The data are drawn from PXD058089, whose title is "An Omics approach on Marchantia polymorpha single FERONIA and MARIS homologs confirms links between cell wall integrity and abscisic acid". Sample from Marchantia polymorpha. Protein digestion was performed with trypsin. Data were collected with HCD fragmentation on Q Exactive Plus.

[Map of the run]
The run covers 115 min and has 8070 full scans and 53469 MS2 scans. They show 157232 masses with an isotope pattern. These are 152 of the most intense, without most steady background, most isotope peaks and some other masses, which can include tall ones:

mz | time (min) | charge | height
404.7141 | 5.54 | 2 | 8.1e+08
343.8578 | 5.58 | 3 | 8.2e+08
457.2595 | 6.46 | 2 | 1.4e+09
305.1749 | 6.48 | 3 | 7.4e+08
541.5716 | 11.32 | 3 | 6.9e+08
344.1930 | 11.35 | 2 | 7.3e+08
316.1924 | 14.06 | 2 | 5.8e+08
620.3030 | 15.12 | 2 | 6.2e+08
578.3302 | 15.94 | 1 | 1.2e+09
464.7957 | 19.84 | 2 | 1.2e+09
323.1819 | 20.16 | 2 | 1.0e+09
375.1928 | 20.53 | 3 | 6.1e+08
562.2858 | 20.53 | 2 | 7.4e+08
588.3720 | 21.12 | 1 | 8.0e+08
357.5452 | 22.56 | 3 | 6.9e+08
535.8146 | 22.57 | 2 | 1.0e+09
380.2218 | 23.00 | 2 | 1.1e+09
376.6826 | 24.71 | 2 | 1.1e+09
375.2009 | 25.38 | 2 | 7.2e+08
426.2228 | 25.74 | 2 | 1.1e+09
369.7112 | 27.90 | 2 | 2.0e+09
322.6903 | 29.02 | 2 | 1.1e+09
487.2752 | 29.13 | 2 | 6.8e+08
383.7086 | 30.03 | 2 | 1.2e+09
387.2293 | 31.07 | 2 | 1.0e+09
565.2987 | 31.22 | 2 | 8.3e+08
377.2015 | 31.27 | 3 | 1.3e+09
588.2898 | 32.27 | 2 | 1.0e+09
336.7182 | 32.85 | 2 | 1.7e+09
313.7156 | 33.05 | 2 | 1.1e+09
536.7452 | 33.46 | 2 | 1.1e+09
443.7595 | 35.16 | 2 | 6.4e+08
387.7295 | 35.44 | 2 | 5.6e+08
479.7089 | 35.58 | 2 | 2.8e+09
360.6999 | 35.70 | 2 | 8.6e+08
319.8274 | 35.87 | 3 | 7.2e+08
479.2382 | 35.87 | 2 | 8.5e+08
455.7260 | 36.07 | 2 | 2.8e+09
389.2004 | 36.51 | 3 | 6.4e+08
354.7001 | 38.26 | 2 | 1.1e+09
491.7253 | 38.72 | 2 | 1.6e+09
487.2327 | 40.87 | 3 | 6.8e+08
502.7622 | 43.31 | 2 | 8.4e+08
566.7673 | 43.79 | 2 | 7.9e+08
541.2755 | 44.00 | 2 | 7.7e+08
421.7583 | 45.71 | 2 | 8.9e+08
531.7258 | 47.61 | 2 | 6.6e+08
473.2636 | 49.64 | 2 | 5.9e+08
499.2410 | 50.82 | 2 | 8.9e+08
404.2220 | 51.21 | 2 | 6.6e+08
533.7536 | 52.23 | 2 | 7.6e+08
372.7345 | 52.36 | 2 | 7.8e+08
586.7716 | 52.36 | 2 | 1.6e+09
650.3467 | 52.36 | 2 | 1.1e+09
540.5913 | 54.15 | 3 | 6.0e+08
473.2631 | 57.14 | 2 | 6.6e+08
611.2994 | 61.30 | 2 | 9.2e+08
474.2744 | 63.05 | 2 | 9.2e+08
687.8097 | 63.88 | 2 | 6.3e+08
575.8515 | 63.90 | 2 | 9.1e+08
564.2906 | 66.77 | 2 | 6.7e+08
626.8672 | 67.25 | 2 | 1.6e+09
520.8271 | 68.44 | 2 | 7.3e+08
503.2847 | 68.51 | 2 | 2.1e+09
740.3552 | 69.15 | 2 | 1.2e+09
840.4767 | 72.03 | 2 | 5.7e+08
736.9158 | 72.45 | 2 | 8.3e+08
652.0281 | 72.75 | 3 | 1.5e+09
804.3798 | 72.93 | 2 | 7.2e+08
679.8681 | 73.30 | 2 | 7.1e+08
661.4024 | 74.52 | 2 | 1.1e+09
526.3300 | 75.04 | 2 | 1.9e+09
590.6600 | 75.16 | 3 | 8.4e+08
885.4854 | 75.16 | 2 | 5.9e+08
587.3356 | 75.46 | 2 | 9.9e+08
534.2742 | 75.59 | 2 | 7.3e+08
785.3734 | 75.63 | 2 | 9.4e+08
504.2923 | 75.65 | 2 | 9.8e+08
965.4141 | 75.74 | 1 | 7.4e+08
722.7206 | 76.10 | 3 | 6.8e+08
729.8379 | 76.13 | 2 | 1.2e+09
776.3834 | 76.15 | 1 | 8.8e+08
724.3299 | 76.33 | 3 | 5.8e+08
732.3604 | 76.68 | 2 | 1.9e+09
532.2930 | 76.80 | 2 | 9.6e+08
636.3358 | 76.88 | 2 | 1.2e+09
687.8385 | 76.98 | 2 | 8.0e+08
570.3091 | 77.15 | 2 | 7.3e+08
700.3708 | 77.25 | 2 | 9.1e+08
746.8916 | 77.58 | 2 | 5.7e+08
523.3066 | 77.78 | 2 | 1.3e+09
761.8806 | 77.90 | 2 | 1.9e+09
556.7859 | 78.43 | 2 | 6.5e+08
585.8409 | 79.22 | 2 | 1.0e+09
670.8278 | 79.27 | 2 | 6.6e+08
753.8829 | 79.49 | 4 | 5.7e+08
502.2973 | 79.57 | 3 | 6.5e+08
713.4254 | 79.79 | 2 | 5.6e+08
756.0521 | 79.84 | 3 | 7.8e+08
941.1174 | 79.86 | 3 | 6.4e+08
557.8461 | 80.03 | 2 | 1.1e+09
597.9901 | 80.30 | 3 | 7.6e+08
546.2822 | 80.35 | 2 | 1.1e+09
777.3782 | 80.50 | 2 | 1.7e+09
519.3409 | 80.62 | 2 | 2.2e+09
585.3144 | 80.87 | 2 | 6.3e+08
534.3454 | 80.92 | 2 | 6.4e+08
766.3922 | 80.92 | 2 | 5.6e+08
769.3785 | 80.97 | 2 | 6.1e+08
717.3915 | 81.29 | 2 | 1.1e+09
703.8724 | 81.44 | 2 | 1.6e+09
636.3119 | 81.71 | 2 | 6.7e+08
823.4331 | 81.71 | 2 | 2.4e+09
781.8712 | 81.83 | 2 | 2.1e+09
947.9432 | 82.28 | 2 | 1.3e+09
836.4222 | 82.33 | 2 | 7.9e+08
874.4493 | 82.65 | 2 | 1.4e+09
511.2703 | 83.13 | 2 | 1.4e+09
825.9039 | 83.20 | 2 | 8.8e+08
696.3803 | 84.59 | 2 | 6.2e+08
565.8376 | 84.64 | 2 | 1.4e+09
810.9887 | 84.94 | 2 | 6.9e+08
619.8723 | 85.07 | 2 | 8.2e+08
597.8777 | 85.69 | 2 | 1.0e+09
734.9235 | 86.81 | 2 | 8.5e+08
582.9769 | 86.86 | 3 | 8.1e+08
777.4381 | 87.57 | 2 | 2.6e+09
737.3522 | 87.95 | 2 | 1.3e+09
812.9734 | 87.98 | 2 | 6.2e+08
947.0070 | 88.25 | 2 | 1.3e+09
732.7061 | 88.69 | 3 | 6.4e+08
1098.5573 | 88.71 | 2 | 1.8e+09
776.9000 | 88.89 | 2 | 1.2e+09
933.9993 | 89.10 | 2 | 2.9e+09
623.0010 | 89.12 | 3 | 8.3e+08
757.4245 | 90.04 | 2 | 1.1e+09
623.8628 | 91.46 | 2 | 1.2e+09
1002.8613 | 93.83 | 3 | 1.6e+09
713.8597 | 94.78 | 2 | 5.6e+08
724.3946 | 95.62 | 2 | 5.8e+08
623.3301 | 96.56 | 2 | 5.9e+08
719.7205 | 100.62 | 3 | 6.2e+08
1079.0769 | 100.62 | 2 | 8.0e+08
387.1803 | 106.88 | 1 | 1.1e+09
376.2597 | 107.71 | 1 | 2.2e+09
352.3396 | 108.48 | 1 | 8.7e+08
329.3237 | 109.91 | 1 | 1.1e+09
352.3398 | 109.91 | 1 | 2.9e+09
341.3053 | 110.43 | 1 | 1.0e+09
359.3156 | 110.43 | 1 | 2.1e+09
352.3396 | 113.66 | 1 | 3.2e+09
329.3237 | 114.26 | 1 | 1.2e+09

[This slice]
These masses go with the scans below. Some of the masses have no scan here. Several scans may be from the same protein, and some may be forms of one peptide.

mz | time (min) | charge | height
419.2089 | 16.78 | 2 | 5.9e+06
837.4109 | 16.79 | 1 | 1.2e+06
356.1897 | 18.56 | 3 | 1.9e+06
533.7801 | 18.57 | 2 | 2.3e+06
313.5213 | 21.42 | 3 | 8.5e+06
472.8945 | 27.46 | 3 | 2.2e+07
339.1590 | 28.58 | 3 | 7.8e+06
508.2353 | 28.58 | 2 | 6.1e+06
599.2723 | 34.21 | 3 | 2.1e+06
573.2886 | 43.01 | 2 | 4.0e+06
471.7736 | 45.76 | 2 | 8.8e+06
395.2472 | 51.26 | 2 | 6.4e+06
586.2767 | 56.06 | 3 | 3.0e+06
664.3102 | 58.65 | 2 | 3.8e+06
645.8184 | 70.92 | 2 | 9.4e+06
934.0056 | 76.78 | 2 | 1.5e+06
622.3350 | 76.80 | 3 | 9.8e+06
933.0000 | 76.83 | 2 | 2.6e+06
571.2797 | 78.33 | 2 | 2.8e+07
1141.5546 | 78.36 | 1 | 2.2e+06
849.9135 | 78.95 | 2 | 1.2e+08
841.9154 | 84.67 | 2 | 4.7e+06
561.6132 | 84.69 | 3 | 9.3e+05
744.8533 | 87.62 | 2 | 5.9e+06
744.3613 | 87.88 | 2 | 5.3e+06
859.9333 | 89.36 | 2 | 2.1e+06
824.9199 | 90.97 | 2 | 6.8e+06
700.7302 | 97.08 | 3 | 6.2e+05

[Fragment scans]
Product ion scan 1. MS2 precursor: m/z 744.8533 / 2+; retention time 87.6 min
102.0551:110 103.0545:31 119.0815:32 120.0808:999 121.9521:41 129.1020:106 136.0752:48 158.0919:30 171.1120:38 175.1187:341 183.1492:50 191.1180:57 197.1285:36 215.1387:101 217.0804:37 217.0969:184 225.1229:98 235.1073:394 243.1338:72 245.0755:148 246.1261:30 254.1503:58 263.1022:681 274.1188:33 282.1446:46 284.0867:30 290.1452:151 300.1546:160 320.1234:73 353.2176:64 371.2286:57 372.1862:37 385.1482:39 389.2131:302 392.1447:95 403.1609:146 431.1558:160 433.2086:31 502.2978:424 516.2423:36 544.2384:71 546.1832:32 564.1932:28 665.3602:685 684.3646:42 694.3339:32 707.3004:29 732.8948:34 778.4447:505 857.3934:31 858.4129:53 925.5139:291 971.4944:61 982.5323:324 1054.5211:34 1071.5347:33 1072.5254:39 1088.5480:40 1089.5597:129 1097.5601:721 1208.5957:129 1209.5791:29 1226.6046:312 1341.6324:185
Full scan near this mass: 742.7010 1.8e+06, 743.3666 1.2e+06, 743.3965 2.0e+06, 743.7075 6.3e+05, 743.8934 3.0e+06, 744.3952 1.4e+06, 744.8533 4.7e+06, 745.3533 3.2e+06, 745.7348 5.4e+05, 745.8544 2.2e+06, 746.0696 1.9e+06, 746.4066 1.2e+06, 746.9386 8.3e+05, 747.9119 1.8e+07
Assignments:
  102.06 imm E
  120.08 imm F
  136.08 imm Y
  158.09 y1-NH3
  175.12 y1
  217.08 int(DE-CO)
  235.11 a2
  245.08 int(DE)
  263.10 b2
  290.15 y2
  320.12 int(N(+0.98)GF)
  372.19 y3-NH3
  389.21 y3
  392.14 b3
  433.21 int(N(+0.98)GFL)
  502.30 y4
  546.18 b5-H2O
  564.19 b5
  665.36 y5
  778.44 y6
  925.51 y7
  982.53 y8
  1097.56 y9
  1208.60 y10-H2O
  1209.58 y10-NH3
  1226.60 y10
  1341.63 y11
Top hit: FDEN(+0.98)GFLYIVDR
Conf.: 99%
Could also be: none
From: 4-coumarate--CoA ligase (AXG93_219s1020, A0A176WHW4)

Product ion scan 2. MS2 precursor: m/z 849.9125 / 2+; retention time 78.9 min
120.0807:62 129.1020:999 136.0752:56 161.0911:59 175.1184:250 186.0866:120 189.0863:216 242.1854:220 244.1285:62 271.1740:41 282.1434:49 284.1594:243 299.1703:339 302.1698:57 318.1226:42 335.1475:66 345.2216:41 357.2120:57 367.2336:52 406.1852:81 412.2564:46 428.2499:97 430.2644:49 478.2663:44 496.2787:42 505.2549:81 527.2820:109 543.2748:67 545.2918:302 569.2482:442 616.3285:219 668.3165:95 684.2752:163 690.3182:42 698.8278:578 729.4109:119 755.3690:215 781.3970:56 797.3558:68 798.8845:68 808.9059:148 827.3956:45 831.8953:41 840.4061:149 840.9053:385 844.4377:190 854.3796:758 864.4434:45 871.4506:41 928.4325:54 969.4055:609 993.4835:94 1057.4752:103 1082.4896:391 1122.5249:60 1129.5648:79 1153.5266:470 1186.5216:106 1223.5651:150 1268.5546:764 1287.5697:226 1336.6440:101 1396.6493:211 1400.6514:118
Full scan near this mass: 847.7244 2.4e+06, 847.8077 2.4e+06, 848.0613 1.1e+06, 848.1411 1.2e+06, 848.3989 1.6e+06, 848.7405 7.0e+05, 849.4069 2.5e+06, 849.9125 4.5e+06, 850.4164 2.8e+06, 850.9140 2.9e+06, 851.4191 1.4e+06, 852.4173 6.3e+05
Assignments:
  136.08 imm Y
  175.12 y1
  186.09 b2
  271.17 a3
  282.14 b3-NH3
  299.17 b3
  345.22 y3
  412.26 b4
  496.28 b5-NH3
  505.25 y4
  668.32 y5
  781.40 y6
  840.91 precursor-H2O++
  928.43 y7
  993.48 y8-CH4SO
  1057.48 y8
  1122.52 y9-CH4SO
  1186.52 y9
  1223.57 y10-CH4SO
  1287.57 y10
  1336.64 y11-CH4SO
  1400.65 y11
Top hit: QGIITEEM(+15.99)LYC(+57.02)AVR
Conf.: 99%
Could also be: none
From: ThiC-associated domain-containing protein (AXG93_1278s1140, A0A176WS42)
Further peaks fit a co-eluting peptide: TSIKDALDGLDYAC(+57.02)R, charge 2, m/z 849.41; its peaks: b2 189.09, b3 302.17, y2 335.15, y3 406.19, b4 430.26, b5 545.29, y4 569.25, b6 616.33, y5 684.28, b7 729.41, y6 797.36, b8 844.44, y7 854.38, y8 969.41, y9 1082.49, b11 1129.56, y10 1153.53, y11 1268.55, y12 1396.65

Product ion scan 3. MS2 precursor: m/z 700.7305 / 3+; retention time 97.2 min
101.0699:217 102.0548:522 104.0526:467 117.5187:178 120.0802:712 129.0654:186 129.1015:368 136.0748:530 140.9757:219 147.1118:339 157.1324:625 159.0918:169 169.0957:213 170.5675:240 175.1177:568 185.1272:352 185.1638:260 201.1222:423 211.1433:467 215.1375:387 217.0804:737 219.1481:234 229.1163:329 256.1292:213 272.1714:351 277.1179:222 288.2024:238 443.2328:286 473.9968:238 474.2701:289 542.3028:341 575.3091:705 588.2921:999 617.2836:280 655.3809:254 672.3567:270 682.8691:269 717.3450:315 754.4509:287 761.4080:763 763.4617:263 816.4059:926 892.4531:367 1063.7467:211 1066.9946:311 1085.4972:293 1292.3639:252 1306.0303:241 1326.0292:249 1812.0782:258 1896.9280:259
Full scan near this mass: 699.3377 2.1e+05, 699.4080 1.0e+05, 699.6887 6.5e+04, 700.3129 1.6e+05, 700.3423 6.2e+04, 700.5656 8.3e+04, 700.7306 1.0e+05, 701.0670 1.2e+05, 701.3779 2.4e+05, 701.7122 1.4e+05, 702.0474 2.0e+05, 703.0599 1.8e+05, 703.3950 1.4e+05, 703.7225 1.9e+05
Assignments: no assignments
Top hit: unknown

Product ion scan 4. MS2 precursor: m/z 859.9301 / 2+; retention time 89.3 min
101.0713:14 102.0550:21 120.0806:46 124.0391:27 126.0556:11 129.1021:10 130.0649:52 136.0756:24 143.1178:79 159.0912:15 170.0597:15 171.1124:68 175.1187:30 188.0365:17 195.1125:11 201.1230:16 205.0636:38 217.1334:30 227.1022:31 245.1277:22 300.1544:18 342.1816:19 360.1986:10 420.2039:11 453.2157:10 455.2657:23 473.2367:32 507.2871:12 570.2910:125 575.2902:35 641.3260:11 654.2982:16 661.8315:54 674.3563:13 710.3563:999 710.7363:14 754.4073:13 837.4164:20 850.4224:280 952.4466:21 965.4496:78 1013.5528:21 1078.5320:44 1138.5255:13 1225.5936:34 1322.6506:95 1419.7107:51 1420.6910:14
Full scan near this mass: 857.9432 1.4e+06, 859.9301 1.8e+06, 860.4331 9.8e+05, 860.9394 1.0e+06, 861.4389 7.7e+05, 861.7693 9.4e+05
Assignments:
  102.06 imm E
  120.08 imm F
  136.08 imm Y
  143.12 a2
  171.11 b2
  175.12 y1
  195.11 int(PP)
  217.13 int(PF-CO)
  227.10 int(EP)
  245.13 int(PF)
  300.15 b3
  342.18 int(PPF)
  420.20 y3
  455.27 int(PPFL)
  473.24 int(PFLD)
  570.29 int(PPFLD)
  641.33 b6
  654.30 y5
  661.83 y11++
  710.36 y12++
  754.41 b7
  850.42 y7
  965.45 y8
  1078.53 y9
  1225.59 y10
  1322.65 y11
  1419.71 y12
Top hit: GLEPPFLDPVYANMR
Conf.: 99%
Could also be: none
From: Exocyst complex component Sec3 PIP2-binding N-terminal domain-containing protein (MARPO_0013s0072, A0A2R6XIA7)

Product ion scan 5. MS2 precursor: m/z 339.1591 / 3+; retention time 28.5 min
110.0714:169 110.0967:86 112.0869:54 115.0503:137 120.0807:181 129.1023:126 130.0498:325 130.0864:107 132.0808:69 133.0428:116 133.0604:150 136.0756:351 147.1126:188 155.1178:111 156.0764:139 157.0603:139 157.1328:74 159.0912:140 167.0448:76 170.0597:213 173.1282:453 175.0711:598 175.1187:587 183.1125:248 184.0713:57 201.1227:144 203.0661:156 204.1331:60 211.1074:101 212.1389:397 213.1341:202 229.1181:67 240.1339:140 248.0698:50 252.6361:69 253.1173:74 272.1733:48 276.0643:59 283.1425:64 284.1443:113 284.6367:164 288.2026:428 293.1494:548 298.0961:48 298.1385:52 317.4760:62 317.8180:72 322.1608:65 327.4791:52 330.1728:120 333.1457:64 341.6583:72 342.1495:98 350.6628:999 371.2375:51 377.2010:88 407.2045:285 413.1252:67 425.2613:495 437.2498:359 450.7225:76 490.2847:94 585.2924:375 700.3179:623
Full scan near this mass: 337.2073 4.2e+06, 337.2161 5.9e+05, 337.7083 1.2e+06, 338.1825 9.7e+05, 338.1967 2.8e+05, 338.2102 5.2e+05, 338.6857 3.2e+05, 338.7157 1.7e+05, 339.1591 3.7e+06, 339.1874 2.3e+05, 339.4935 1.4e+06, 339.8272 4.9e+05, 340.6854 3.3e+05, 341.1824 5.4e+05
Assignments:
  110.07 imm H
  112.09 imm R-NH3
  133.04 imm C(cam)
  173.13 int(SL-CO)
  175.07 a2
  175.12 y1
  183.11 int(SL-H2O)
  201.12 int(SL)
  203.07 b2
  213.13 y3++
  229.12 int(LD)
  248.07 int(DC(+57.02)-CO)
  276.06 int(DC(+57.02))
  284.64 y4-NH3++
  288.20 y2
  293.15 y4++
  298.10 int(C(+57.02)H)
  298.14 b3-H2O
  341.66 y5-H2O++
  342.15 y5-NH3++
  350.66 y5++
  407.20 y6++
  413.13 int(DC(+57.02)H)
  425.26 y3
  450.72 y7++
  585.29 y4
  700.32 y5
Top hit: DSLDC(+57.02)HLR
Conf.: 99%
Could also be: none
From: 4-coumarate--CoA ligase (AXG93_219s1020, A0A176WHW4)

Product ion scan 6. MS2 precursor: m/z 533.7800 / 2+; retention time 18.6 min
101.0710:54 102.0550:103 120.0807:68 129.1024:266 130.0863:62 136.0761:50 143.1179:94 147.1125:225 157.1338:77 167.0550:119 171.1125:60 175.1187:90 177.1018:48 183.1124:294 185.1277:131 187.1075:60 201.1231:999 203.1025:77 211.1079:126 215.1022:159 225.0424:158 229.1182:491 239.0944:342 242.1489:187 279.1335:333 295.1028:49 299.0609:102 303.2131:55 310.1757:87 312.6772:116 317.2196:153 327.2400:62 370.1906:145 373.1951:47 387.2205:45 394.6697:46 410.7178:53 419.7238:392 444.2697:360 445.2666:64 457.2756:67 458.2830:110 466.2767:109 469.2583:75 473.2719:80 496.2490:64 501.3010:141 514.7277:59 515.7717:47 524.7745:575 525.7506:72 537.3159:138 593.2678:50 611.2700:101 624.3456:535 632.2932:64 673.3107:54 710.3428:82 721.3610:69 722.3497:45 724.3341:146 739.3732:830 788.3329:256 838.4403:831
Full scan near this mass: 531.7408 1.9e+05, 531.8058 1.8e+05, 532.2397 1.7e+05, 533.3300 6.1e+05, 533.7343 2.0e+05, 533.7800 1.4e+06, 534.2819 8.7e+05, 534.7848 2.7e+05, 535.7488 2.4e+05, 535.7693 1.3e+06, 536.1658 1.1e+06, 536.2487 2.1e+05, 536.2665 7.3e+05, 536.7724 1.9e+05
Assignments:
  102.06 a1
  129.10 y1-H2O
  130.09 y1-NH3
  136.08 imm Y
  147.11 y1
  187.11 int(VD-CO)
  201.12 a2
  211.11 b2-H2O
  215.10 int(VD)
  229.12 b2
  303.21 y2
  310.18 b3-H2O
  312.68 y5++
  370.19 y6++
  410.72 y7-H2O++
  419.72 y7++
  466.28 y3
  469.26 y8++
  524.77 precursor-H2O++
  537.32 y4
  624.35 y5
  721.36 y6-H2O
  722.35 y6-NH3
  739.37 y6
  838.44 y7
Top hit: EVVDSAYRK
Conf.: 99%
Could also be: none
From: Exocyst complex component Sec3 PIP2-binding N-terminal domain-containing protein (MARPO_0013s0072, A0A2R6XIA7)

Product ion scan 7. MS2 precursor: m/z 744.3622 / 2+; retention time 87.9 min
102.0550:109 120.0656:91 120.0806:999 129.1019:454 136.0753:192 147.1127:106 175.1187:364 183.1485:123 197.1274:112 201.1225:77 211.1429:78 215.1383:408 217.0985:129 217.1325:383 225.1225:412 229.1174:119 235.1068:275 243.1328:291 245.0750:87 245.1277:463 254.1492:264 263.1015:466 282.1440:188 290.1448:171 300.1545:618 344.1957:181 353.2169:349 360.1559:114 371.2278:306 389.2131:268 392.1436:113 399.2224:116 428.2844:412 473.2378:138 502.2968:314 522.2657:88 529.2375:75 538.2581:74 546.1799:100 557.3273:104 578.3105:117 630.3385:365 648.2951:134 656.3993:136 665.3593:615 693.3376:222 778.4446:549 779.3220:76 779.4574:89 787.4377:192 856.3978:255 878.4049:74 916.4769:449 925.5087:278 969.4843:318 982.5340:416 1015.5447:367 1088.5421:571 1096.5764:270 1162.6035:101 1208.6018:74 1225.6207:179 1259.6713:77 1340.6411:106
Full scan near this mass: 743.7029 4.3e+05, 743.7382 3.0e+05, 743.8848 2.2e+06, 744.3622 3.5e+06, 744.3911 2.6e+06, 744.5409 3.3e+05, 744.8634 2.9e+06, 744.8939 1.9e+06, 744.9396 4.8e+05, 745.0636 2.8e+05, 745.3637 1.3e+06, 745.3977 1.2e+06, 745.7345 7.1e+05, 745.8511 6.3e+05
Against scan 1, the neutral mass is about 0.98 Da lighter. Recurring here: scan 1's y1, y2, y3, y4, y5, y6, y7 and y8. Shifted by that mass: that scan's y9 to 1096.58, y10 to 1225.62, y11 to 1340.64.
Assignments:
  102.06 imm E
  120.08 imm F
  136.08 imm Y
  175.12 y1
  235.11 a2
  263.10 b2
  290.14 y2
  389.21 y3
  392.14 b3
  502.30 y4
  546.18 b5-NH3
  665.36 y5
  778.44 y6
  925.51 y7
  982.53 y8
  1096.58 y9
  1208.60 y10-NH3
  1225.62 y10
  1340.64 y11
Top hit: FDENGFLYIVDR
Conf.: 99%
Could also be: none
From: 4-coumarate--CoA ligase (AXG93_219s1020, A0A176WHW4)

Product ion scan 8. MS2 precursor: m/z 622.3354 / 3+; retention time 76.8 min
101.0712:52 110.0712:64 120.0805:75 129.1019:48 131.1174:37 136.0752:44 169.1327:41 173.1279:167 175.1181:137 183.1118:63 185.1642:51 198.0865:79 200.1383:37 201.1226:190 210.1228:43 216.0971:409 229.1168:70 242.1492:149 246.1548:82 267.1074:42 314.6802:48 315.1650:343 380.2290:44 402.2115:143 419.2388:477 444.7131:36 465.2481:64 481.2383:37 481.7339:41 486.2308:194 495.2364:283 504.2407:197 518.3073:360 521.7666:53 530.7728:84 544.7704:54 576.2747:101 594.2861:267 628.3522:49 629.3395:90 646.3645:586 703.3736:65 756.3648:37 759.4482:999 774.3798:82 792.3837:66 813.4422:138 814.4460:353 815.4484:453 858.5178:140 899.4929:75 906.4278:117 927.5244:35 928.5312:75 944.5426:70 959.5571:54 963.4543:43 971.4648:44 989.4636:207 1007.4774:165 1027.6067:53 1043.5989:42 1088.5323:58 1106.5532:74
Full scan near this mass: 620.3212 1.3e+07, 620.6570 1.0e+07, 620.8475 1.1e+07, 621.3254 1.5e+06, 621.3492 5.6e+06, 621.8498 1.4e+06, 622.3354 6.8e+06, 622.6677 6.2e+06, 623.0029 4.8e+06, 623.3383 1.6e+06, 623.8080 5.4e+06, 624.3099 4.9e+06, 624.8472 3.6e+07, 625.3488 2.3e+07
Assignments:
  101.07 imm Q
  110.07 imm H
  120.08 imm F
  175.12 y1
  198.09 int(TN-H2O)
  201.12 a2
  210.12 y3++
  216.10 int(TN)
  229.12 b2
  242.15 int(LQ)
  267.11 int(HE)
  315.17 int(NTV)
  380.23 y6++
  402.21 y3-NH3
  419.24 y3
  444.71 b8-H2O++
  465.25 b4
  495.24 b9-H2O++
  504.24 b9++
  518.31 y4
  544.77 b10-H2O++
  576.27 b5-H2O
  594.29 b5
  629.34 y5-NH3
  646.36 y5
  759.45 y6
  774.38 b7-H2O
  792.38 b7
  858.52 y7
  906.43 b8
  959.56 y8
  989.46 b9-H2O
  1007.48 b9
  1088.53 b10-H2O
  1106.55 b10
Top hit: EVVHEPTNTVLQVPFR
Conf.: 99%
Could also be: none
From: ThiC-associated domain-containing protein (AXG93_1278s1140, A0A176WS42)

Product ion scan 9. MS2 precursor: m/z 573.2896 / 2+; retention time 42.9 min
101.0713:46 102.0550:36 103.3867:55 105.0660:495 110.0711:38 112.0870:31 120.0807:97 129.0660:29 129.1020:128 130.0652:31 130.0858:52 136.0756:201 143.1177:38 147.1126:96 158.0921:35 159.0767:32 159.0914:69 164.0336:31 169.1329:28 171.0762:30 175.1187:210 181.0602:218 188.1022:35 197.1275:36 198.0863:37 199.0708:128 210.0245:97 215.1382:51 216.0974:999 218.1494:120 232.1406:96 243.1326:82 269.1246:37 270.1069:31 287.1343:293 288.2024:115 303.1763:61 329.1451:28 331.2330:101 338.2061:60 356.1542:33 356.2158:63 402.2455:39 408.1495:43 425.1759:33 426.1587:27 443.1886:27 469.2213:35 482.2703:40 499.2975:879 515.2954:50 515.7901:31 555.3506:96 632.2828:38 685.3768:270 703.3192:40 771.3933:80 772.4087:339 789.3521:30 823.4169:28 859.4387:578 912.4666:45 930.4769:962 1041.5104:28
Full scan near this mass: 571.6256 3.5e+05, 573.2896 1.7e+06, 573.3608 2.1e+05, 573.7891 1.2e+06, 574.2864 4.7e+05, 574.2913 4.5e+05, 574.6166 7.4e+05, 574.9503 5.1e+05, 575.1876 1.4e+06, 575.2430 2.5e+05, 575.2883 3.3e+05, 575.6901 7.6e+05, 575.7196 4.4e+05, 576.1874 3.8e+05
Assignments:
  101.07 imm Q
  112.09 imm R-NH3
  129.07 int(AG)
  158.09 y1-NH3
  159.08 int(AS)
  159.09 imm W
  169.13 int(PV-CO)
  175.12 y1
  188.10 a2
  197.13 int(PV)
  198.09 b2-H2O
  199.07 b2-NH3
  216.10 b2
  232.14 y2
  269.12 b3-H2O
  270.11 b3-NH3
  287.13 b3
  303.18 y3
  356.15 b4-H2O
  402.25 y4
  443.19 b5-H2O
  482.27 y5-NH3
  499.30 y5
  685.38 y6
  772.41 y7
  859.44 y8
  912.47 y9-H2O
  930.48 y9
  1041.51 y10-NH3
Top hit: SQASSWPVAGR
Conf.: 99%
Could also be: none
From: Exocyst complex component Sec3 PIP2-binding N-terminal domain-containing protein (MARPO_0013s0072, A0A2R6XIA7)

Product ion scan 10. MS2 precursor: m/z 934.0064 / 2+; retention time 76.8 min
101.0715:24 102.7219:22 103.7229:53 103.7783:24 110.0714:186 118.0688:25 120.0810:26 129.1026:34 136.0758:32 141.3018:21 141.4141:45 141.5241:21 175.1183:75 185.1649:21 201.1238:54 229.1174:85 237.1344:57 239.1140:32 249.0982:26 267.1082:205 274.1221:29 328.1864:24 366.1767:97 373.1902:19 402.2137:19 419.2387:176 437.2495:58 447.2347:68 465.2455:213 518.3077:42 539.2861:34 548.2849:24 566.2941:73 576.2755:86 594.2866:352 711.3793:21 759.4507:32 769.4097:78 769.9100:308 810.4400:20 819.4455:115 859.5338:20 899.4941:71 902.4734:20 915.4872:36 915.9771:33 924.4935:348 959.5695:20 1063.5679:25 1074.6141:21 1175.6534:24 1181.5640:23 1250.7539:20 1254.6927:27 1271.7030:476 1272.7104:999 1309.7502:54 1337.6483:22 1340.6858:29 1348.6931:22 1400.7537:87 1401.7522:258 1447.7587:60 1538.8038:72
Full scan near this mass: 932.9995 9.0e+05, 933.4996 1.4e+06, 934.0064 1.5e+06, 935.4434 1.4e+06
Assignments:
  101.07 imm Q
  110.07 imm H
  120.08 imm F
  175.12 y1
  201.12 a2
  229.12 b2
  237.13 int(VH)
  239.11 int(HE-CO)
  249.10 int(HE-H2O)
  267.11 int(HE)
  328.19 b3
  366.18 int(VHE)
  402.21 y3-NH3
  419.24 y3
  437.25 a4
  447.23 b4-H2O
  465.25 b4
  518.31 y4
  566.29 a5
  576.28 b5-H2O
  594.29 b5
  759.45 y6
  769.91 y13++
  810.44 y14-H2O++
  819.45 y14++
  924.49 precursor-H2O++
  959.57 y8
  1074.61 y9
  1175.65 y10
  1254.69 y11-H2O
  1272.71 y11
  1348.69 b12
  1401.75 y12
  1447.76 b13
  1538.80 y13
Top hit: EVVHEPTN(+0.98)TVLQVPFR as its M+1 isotope
Conf.: 75%
Could also be: EVVHEPTNTVLQVPFR as its M+2 isotope (10%)
From: ThiC-associated domain-containing protein (AXG93_1278s1140, A0A176WS42)

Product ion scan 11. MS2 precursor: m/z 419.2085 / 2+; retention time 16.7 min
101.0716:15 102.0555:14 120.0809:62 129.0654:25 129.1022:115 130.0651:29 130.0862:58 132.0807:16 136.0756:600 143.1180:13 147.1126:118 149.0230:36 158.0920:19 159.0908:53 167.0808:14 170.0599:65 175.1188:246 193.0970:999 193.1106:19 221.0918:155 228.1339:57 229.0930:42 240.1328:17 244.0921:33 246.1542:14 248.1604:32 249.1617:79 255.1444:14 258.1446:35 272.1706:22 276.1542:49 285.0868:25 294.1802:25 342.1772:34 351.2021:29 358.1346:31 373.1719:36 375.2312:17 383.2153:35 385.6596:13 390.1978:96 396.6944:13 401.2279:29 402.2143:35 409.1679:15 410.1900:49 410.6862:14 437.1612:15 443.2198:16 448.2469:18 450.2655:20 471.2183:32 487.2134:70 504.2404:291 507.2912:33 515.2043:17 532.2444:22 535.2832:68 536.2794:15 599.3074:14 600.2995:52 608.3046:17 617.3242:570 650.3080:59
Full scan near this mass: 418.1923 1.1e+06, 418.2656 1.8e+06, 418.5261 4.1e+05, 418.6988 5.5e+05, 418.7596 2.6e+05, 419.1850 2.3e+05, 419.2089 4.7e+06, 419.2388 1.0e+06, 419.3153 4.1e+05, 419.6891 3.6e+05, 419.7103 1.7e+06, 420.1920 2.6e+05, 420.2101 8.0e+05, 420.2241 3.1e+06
Assignments:
  102.06 imm E
  129.10 y1-H2O
  130.09 y1-NH3
  136.08 imm Y
  147.11 y1
  193.10 a2
  221.09 b2
  228.13 int(LN)
  229.09 int(NN)
  244.09 int(NE)
  258.14 y2-H2O
  276.15 y2
  342.18 int(LNN)
  358.13 int(NNE)
  373.17 y3-NH3
  390.20 y3
  471.22 int(LNNE)
  487.21 y4-NH3
  504.24 y4
  600.30 y5-NH3
  617.32 y5
Top hit: GYLNNEK
Conf.: 99%
Could also be: none
From: 4-coumarate--CoA ligase (AXG93_219s1020, A0A176WHW4)

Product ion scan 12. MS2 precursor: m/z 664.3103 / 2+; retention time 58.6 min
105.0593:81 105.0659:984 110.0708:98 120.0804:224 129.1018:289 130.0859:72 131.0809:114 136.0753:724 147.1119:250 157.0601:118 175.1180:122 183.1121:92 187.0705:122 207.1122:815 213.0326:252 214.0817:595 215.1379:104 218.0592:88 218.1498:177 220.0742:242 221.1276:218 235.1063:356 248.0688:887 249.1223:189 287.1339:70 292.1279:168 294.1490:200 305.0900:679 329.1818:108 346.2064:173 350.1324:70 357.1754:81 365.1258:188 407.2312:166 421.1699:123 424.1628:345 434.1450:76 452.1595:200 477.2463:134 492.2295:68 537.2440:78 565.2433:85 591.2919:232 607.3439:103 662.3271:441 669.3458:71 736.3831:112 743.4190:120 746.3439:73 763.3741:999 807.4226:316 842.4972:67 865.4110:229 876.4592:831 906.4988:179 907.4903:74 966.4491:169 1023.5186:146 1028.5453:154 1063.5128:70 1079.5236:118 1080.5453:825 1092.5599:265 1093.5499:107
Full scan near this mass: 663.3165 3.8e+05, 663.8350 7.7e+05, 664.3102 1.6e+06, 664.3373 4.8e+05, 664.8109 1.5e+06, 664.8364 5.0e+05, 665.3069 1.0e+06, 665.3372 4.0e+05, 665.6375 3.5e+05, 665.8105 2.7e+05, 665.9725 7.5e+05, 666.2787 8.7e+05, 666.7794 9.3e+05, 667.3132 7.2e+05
Assignments:
  120.08 imm F
  129.10 y1-H2O
  130.09 y1-NH3
  147.11 y1
  215.14 int(LT)
  218.06 int(C(+57.02)G)
  218.15 y2
  220.07 a2
  248.07 b2
  287.13 int(TAN)
  305.09 b3
  329.18 y3-NH3
  346.21 y3
  365.13 int(C(+57.02)GF)
  424.16 a4
  434.15 b4-H2O
  452.16 b4
  477.25 y4
  537.24 a5
  565.24 b5
  591.29 y5
  662.33 y6
  746.34 y7-NH3
  763.37 y7
  876.46 y8
  1023.52 y9
  1063.51 y10-NH3
  1080.55 y10
Top hit: SC(+57.02)GFLTANMQAK
Conf.: 99%
Could also be: none
From: 4-coumarate--CoA ligase (AXG93_219s1020, A0A176WHW4)

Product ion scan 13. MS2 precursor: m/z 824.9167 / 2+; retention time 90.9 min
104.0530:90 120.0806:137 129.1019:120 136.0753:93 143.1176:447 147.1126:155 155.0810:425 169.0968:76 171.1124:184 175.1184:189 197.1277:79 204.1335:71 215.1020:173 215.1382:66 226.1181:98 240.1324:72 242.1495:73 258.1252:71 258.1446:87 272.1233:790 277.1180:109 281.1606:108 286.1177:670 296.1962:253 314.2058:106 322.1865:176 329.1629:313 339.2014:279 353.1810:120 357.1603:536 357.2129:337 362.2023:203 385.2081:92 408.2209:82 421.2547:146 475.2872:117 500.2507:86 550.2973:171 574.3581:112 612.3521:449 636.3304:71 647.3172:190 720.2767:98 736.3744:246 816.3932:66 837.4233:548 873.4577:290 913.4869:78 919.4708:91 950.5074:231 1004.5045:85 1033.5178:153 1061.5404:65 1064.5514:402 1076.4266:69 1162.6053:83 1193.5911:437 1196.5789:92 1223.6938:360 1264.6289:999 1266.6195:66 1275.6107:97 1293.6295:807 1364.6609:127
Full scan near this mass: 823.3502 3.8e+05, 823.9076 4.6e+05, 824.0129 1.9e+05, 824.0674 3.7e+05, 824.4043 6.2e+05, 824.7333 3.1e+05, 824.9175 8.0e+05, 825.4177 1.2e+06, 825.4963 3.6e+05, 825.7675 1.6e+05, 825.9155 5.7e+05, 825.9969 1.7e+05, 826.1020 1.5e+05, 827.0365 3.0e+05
Assignments:
  120.08 imm F
  175.12 y1
  215.10 b2
  242.15 int(GIA)
  272.12 b3
  322.19 y2
  357.21 a4
  385.21 b4
  421.25 y3
  550.30 y4
  736.37 y5
  837.42 y6
  950.51 y7
  1064.55 y8
  1193.59 y9
  1264.63 y10
Top hit: VDGIAENLTWEVFR
Conf.: 99%
Could also be: none
From: ThiC-associated domain-containing protein (AXG93_1278s1140, A0A176WS42)

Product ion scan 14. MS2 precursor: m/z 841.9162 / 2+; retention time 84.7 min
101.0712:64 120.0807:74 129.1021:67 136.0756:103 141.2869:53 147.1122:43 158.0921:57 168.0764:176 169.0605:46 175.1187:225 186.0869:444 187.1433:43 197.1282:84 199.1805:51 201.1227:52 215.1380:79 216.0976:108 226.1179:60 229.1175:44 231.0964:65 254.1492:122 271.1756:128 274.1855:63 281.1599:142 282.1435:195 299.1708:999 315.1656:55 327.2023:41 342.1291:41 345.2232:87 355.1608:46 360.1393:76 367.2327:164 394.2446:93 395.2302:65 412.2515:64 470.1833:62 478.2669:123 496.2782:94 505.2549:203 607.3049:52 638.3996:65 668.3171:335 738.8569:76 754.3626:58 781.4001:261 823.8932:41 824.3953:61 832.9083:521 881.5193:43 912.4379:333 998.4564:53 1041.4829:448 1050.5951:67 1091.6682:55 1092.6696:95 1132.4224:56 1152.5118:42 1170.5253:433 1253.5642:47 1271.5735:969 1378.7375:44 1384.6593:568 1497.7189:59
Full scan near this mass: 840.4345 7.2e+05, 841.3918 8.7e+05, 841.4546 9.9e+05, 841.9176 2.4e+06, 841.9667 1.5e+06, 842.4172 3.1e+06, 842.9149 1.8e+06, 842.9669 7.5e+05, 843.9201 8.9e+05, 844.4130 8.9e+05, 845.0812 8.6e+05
Compared with scan 2, the neutral mass is about 15.99 Da lighter. Shared peaks include that scan's b2, b3, b4, y1, y3, y4, y5 and y6. Shifted by that mass: that scan's y7 to 912.44, y8 to 1041.48, y9 to 1170.53, y10 to 1271.57, y11 to 1384.66.
Assignments:
  101.07 a1
  136.08 imm Y
  158.09 a2
  168.08 b2-H2O
  169.06 b2-NH3
  175.12 y1
  186.09 b2
  187.14 int(IT-CO)
  197.13 int(IT-H2O)
  215.14 int(IT)
  231.10 int(TE)
  271.18 a3
  274.19 y2
  281.16 b3-H2O
  282.14 b3-NH3
  299.17 b3
  342.13 int(TEE-H2O)
  345.22 y3
  360.14 int(TEE)
  394.24 b4-H2O
  395.23 b4-NH3
  412.25 b4
  496.28 b5-NH3
  505.25 y4
  668.32 y5
  754.36 b7-NH3
  781.40 y6
  832.91 precursor-H2O++
  912.44 y7
  1041.48 y8
  1152.51 y9-H2O
  1170.53 y9
  1253.56 y10-H2O
  1271.57 y10
  1384.66 y11
Top hit: QGIITEEMLYC(+57.02)AVR
Conf.: 99%
Could also be: none
From: ThiC-associated domain-containing protein (AXG93_1278s1140, A0A176WS42)

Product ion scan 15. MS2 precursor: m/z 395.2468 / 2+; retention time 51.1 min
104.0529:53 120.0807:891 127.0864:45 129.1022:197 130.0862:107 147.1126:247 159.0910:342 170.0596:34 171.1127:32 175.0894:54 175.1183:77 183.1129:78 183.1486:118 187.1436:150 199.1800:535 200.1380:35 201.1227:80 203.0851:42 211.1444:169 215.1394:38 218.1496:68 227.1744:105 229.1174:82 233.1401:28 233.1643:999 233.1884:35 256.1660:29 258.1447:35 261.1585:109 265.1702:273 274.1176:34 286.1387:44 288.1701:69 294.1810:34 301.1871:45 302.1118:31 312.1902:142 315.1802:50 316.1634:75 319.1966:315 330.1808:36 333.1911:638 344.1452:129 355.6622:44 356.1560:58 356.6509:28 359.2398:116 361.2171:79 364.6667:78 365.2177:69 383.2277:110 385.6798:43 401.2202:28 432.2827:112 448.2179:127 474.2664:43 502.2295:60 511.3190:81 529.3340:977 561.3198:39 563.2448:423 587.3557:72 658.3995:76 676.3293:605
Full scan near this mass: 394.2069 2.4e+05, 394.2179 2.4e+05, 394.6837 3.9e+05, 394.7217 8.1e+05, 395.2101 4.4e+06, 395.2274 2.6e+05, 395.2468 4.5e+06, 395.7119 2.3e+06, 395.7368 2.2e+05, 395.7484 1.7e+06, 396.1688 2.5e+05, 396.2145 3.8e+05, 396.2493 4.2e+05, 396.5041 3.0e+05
Assignments:
  120.08 imm F
  129.10 y1-H2O
  130.09 y1-NH3
  147.11 y1
  183.15 int(IP-CO)
  187.14 int(LT-CO)
  200.14 y2-H2O
  201.12 y2-NH3
  211.14 int(IP)
  215.14 int(LT)
  218.15 y2
  233.16 a2
  256.17 y5-H2O++
  261.16 b2
  265.17 y5++
  294.18 int(PLT-H2O)
  301.19 y3-H2O
  312.19 int(PLT)
  319.20 y3
  383.23 int(PLTA)
  432.28 y4
  511.32 y5-H2O
  529.33 y5
Top hit: FIPLTAK
Conf.: 95%
Could also be: none
From: ThiC-associated domain-containing protein (AXG93_1278s1140, A0A176WS42)

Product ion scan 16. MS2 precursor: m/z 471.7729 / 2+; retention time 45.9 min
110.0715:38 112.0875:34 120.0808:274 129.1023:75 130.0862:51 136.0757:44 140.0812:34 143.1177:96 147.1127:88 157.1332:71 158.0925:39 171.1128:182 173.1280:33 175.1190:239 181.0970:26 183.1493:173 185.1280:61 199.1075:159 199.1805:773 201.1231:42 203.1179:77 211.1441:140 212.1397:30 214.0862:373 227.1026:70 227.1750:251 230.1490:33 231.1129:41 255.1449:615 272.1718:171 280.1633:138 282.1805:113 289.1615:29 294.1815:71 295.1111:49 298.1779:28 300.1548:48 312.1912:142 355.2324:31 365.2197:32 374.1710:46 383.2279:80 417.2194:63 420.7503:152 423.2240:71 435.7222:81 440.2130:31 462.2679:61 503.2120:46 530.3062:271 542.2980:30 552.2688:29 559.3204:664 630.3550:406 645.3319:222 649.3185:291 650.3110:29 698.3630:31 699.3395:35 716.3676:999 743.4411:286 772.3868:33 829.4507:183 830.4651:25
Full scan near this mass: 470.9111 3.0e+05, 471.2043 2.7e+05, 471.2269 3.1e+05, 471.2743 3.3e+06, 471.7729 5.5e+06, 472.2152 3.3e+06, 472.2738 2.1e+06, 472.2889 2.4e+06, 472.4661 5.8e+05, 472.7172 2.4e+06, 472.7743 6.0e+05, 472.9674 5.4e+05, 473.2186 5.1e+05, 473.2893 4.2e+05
Assignments:
  112.09 imm R-NH3
  158.09 y1-NH3
  175.12 y1
  199.18 a2
  227.18 b2
  289.16 y2
  300.15 int(LAD)
  417.22 y3
  530.31 y4
  645.33 y5
  698.36 y6-H2O
  699.34 y6-NH3
  716.37 y6
  829.45 y7
Top hit: LLADLQNR
Conf.: 99%
Could also be: none
From: Exocyst complex component Sec3 PIP2-binding N-terminal domain-containing protein (MARPO_0013s0072, A0A2R6XIA7)

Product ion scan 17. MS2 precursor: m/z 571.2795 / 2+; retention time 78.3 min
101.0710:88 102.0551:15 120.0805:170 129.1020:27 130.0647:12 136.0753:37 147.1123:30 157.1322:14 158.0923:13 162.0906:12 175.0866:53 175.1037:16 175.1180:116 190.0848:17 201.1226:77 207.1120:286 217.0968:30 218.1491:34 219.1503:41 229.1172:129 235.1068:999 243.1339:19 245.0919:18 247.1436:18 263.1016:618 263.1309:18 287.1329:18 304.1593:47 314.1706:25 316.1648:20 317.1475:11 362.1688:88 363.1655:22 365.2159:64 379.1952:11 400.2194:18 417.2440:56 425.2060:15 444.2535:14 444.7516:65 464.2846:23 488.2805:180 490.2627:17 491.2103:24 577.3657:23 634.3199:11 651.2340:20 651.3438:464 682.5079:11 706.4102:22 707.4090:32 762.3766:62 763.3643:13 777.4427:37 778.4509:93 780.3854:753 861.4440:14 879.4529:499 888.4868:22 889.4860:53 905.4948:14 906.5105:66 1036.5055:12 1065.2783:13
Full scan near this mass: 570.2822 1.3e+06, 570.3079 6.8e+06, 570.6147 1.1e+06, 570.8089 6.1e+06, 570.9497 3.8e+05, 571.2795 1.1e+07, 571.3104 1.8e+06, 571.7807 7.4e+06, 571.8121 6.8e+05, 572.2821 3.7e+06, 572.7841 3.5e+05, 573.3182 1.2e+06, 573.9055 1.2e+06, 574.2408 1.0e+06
Assignments:
  102.06 imm E
  120.08 imm F
  136.08 imm Y
  158.09 y1-NH3
  175.12 y1
  201.12 int(VE-CO)
  219.15 int(FV-CO)
  229.12 int(VE)
  235.11 a2
  243.13 int(LE)
  245.09 b2-H2O
  247.14 int(FV)
  263.10 b2
  287.13 y2-NH3
  304.16 y2
  314.17 int(ALE)
  362.17 b3
  400.22 y3-NH3
  417.24 y3
  488.28 y4
  491.21 b4
  634.32 y5-NH3
  651.34 y5
  762.38 y6-H2O
  763.36 y6-NH3
  780.39 y6
  861.44 y7-H2O
  879.45 y7
Top hit: DFVEYALER
Conf.: 99%
Could also be: none
From: 4-coumarate--CoA ligase (AXG93_219s1020, A0A176WHW4)
Further peaks fit a co-eluting peptide: SFQAELVFAK, charge 2, m/z 570.31; its peaks: y1 147.11, y2 218.15, b3 363.17, y3 365.22, y4 464.28, y5 577.37, y6 706.41, y7 777.44

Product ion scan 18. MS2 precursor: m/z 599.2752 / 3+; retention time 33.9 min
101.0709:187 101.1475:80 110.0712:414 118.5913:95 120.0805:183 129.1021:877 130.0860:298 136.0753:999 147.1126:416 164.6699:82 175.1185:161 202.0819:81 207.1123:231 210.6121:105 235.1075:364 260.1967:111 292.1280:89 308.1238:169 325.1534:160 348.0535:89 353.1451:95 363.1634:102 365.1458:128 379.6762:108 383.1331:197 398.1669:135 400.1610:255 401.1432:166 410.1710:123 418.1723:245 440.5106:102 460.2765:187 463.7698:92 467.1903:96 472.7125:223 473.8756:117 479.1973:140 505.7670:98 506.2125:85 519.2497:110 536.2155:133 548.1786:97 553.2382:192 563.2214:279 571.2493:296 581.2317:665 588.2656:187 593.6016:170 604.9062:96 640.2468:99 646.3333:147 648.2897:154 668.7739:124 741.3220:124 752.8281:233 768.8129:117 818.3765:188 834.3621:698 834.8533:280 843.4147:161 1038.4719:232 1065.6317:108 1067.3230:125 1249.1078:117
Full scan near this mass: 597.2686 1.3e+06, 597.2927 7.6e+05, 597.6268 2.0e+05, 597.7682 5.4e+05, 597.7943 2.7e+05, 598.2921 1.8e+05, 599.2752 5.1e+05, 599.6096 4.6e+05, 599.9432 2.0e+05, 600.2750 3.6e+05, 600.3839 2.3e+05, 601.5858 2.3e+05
Assignments:
  110.07 imm H
  129.10 y1-H2O
  130.09 y1-NH3
  136.08 imm Y
  147.11 y1
  260.20 y2
  379.68 b6++
  460.28 y4
  467.19 int(AEEH)
  588.27 y11++
  593.60 precursor-NH3+++
  646.33 y6
  668.77 b12++
  741.32 b6-NH3
  752.83 y14++
  768.81 b14++
  834.36 y15++
  1038.47 y10
Top hit: KYAEEHGYGDADEAIK
Conf.: 99%
Could also be: none
From: ThiC-associated domain-containing protein (AXG93_1278s1140, A0A176WS42)

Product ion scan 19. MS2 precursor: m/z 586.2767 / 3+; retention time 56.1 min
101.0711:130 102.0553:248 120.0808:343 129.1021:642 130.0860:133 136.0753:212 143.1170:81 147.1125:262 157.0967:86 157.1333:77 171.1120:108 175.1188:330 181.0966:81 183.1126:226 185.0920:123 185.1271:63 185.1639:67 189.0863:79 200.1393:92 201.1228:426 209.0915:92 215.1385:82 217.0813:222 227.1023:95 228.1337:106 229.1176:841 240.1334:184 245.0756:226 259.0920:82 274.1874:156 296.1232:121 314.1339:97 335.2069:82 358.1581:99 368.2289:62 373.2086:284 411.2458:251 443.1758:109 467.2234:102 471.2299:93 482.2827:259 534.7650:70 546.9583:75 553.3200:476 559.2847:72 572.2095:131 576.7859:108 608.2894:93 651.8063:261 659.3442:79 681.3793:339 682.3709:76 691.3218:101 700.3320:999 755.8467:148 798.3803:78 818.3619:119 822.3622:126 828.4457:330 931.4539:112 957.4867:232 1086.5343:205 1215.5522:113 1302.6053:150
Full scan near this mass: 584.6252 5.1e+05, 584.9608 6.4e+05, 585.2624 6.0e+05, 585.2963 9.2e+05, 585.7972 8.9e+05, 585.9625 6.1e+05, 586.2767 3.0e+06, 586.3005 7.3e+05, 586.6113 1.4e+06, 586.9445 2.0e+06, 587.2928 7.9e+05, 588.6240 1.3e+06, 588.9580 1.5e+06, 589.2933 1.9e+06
Assignments:
  101.07 imm Q
  102.06 imm E
  120.08 imm F
  157.10 int(PS-CO)
  175.12 y1
  185.09 int(PS)
  189.09 int(SE-CO)
  201.12 a2
  209.09 int(EP-H2O)
  217.08 int(SE)
  227.10 int(EP)
  229.12 b2
  245.08 int(DE)
  259.09 int(EE)
  274.19 y2
  296.12 int(EPS-H2O)
  314.13 int(EPS)
  358.16 b3
  411.25 y3
  443.18 int(EPSE)
  467.22 y12+++
  482.28 y4
  534.77 y9-H2O++
  553.32 y5
  608.29 y10++
  651.81 y11++
  681.38 y6
  691.32 y12-H2O++
  700.33 y12++
  755.85 y13-H2O++
  822.36 y14++
  828.45 y7
  957.49 y8
  1086.53 y9
  1302.61 y11
Top hit: IDEPSEEEFQAAHVR
Conf.: 99%
Could also be: none
From: J domain-containing protein (Mp_1g04020, A0AAF6ALA7)

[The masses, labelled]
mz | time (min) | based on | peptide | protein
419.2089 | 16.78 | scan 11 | GYLNNEK | 4-coumarate--CoA ligase (A0A176WHW4)
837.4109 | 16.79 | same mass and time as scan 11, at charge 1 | GYLNNEK | 4-coumarate--CoA ligase (A0A176WHW4)
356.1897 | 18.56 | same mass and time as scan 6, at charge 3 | EVVDSAYRK | Exocyst complex component Sec3 PIP2-binding N-terminal domain-containing protein (A0A2R6XIA7)
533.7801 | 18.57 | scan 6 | EVVDSAYRK | Exocyst complex component Sec3 PIP2-binding N-terminal domain-containing protein (A0A2R6XIA7)
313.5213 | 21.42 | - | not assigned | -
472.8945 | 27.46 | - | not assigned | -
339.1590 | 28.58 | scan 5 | DSLDC(+57.02)HLR | 4-coumarate--CoA ligase (A0A176WHW4)
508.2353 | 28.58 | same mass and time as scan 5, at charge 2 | DSLDC(+57.02)HLR | 4-coumarate--CoA ligase (A0A176WHW4)
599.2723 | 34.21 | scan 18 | KYAEEHGYGDADEAIK | ThiC-associated domain-containing protein (A0A176WS42)
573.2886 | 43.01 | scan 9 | SQASSWPVAGR | Exocyst complex component Sec3 PIP2-binding N-terminal domain-containing protein (A0A2R6XIA7)
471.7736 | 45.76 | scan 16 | LLADLQNR | Exocyst complex component Sec3 PIP2-binding N-terminal domain-containing protein (A0A2R6XIA7)
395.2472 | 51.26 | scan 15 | FIPLTAK | ThiC-associated domain-containing protein (A0A176WS42)
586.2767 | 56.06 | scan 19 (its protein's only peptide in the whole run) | IDEPSEEEFQAAHVR | J domain-containing protein (A0AAF6ALA7) (rests on one peptide)
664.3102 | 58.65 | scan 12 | SC(+57.02)GFLTANMQAK | 4-coumarate--CoA ligase (A0A176WHW4)
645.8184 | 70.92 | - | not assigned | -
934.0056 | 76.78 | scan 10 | EVVHEPTN(+0.98)TVLQVPFR as its M+1 isotope (uncertain) | ThiC-associated domain-containing protein (A0A176WS42)
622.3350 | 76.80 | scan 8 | EVVHEPTNTVLQVPFR | ThiC-associated domain-containing protein (A0A176WS42)
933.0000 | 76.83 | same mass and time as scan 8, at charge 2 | EVVHEPTNTVLQVPFR | ThiC-associated domain-containing protein (A0A176WS42)
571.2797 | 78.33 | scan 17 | DFVEYALER | 4-coumarate--CoA ligase (A0A176WHW4)
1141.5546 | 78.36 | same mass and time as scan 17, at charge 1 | DFVEYALER | 4-coumarate--CoA ligase (A0A176WHW4)
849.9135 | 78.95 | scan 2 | QGIITEEM(+15.99)LYC(+57.02)AVR | ThiC-associated domain-containing protein (A0A176WS42)
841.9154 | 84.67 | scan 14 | QGIITEEMLYC(+57.02)AVR | ThiC-associated domain-containing protein (A0A176WS42)
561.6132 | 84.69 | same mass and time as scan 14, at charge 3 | QGIITEEMLYC(+57.02)AVR | ThiC-associated domain-containing protein (A0A176WS42)
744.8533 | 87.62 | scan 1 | FDEN(+0.98)GFLYIVDR | 4-coumarate--CoA ligase (A0A176WHW4)
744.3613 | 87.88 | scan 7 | FDENGFLYIVDR | 4-coumarate--CoA ligase (A0A176WHW4)
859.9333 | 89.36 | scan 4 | GLEPPFLDPVYANMR | Exocyst complex component Sec3 PIP2-binding N-terminal domain-containing protein (A0A2R6XIA7)
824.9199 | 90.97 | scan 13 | VDGIAENLTWEVFR | ThiC-associated domain-containing protein (A0A176WS42)
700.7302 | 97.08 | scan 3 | not assigned | -

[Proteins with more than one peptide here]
- Scans 1, 5, 7, 11, 12 and 17: 5 peptides of 4-coumarate--CoA ligase (AXG93_219s1020, A0A176WHW4). These scans cover residues 223-230, 355-363, 365-376, 404-410 and 430-441 of its 548 residues.
- Scans 2, 8, 10, 13, 14, 15 and 18: 5 peptides of ThiC-associated domain-containing protein (AXG93_1278s1140, A0A176WS42). These scans cover residues 102-117, 172-185, 293-306, 330-336 and 589-604 of its 651 residues.
- Scans 4, 6, 9 and 16: 4 peptides of Exocyst complex component Sec3 PIP2-binding N-terminal domain-containing protein (MARPO_0013s0072, A0A2R6XIA7). These scans cover residues 37-47, 359-373, 638-645 and 697-705 of its 887 residues.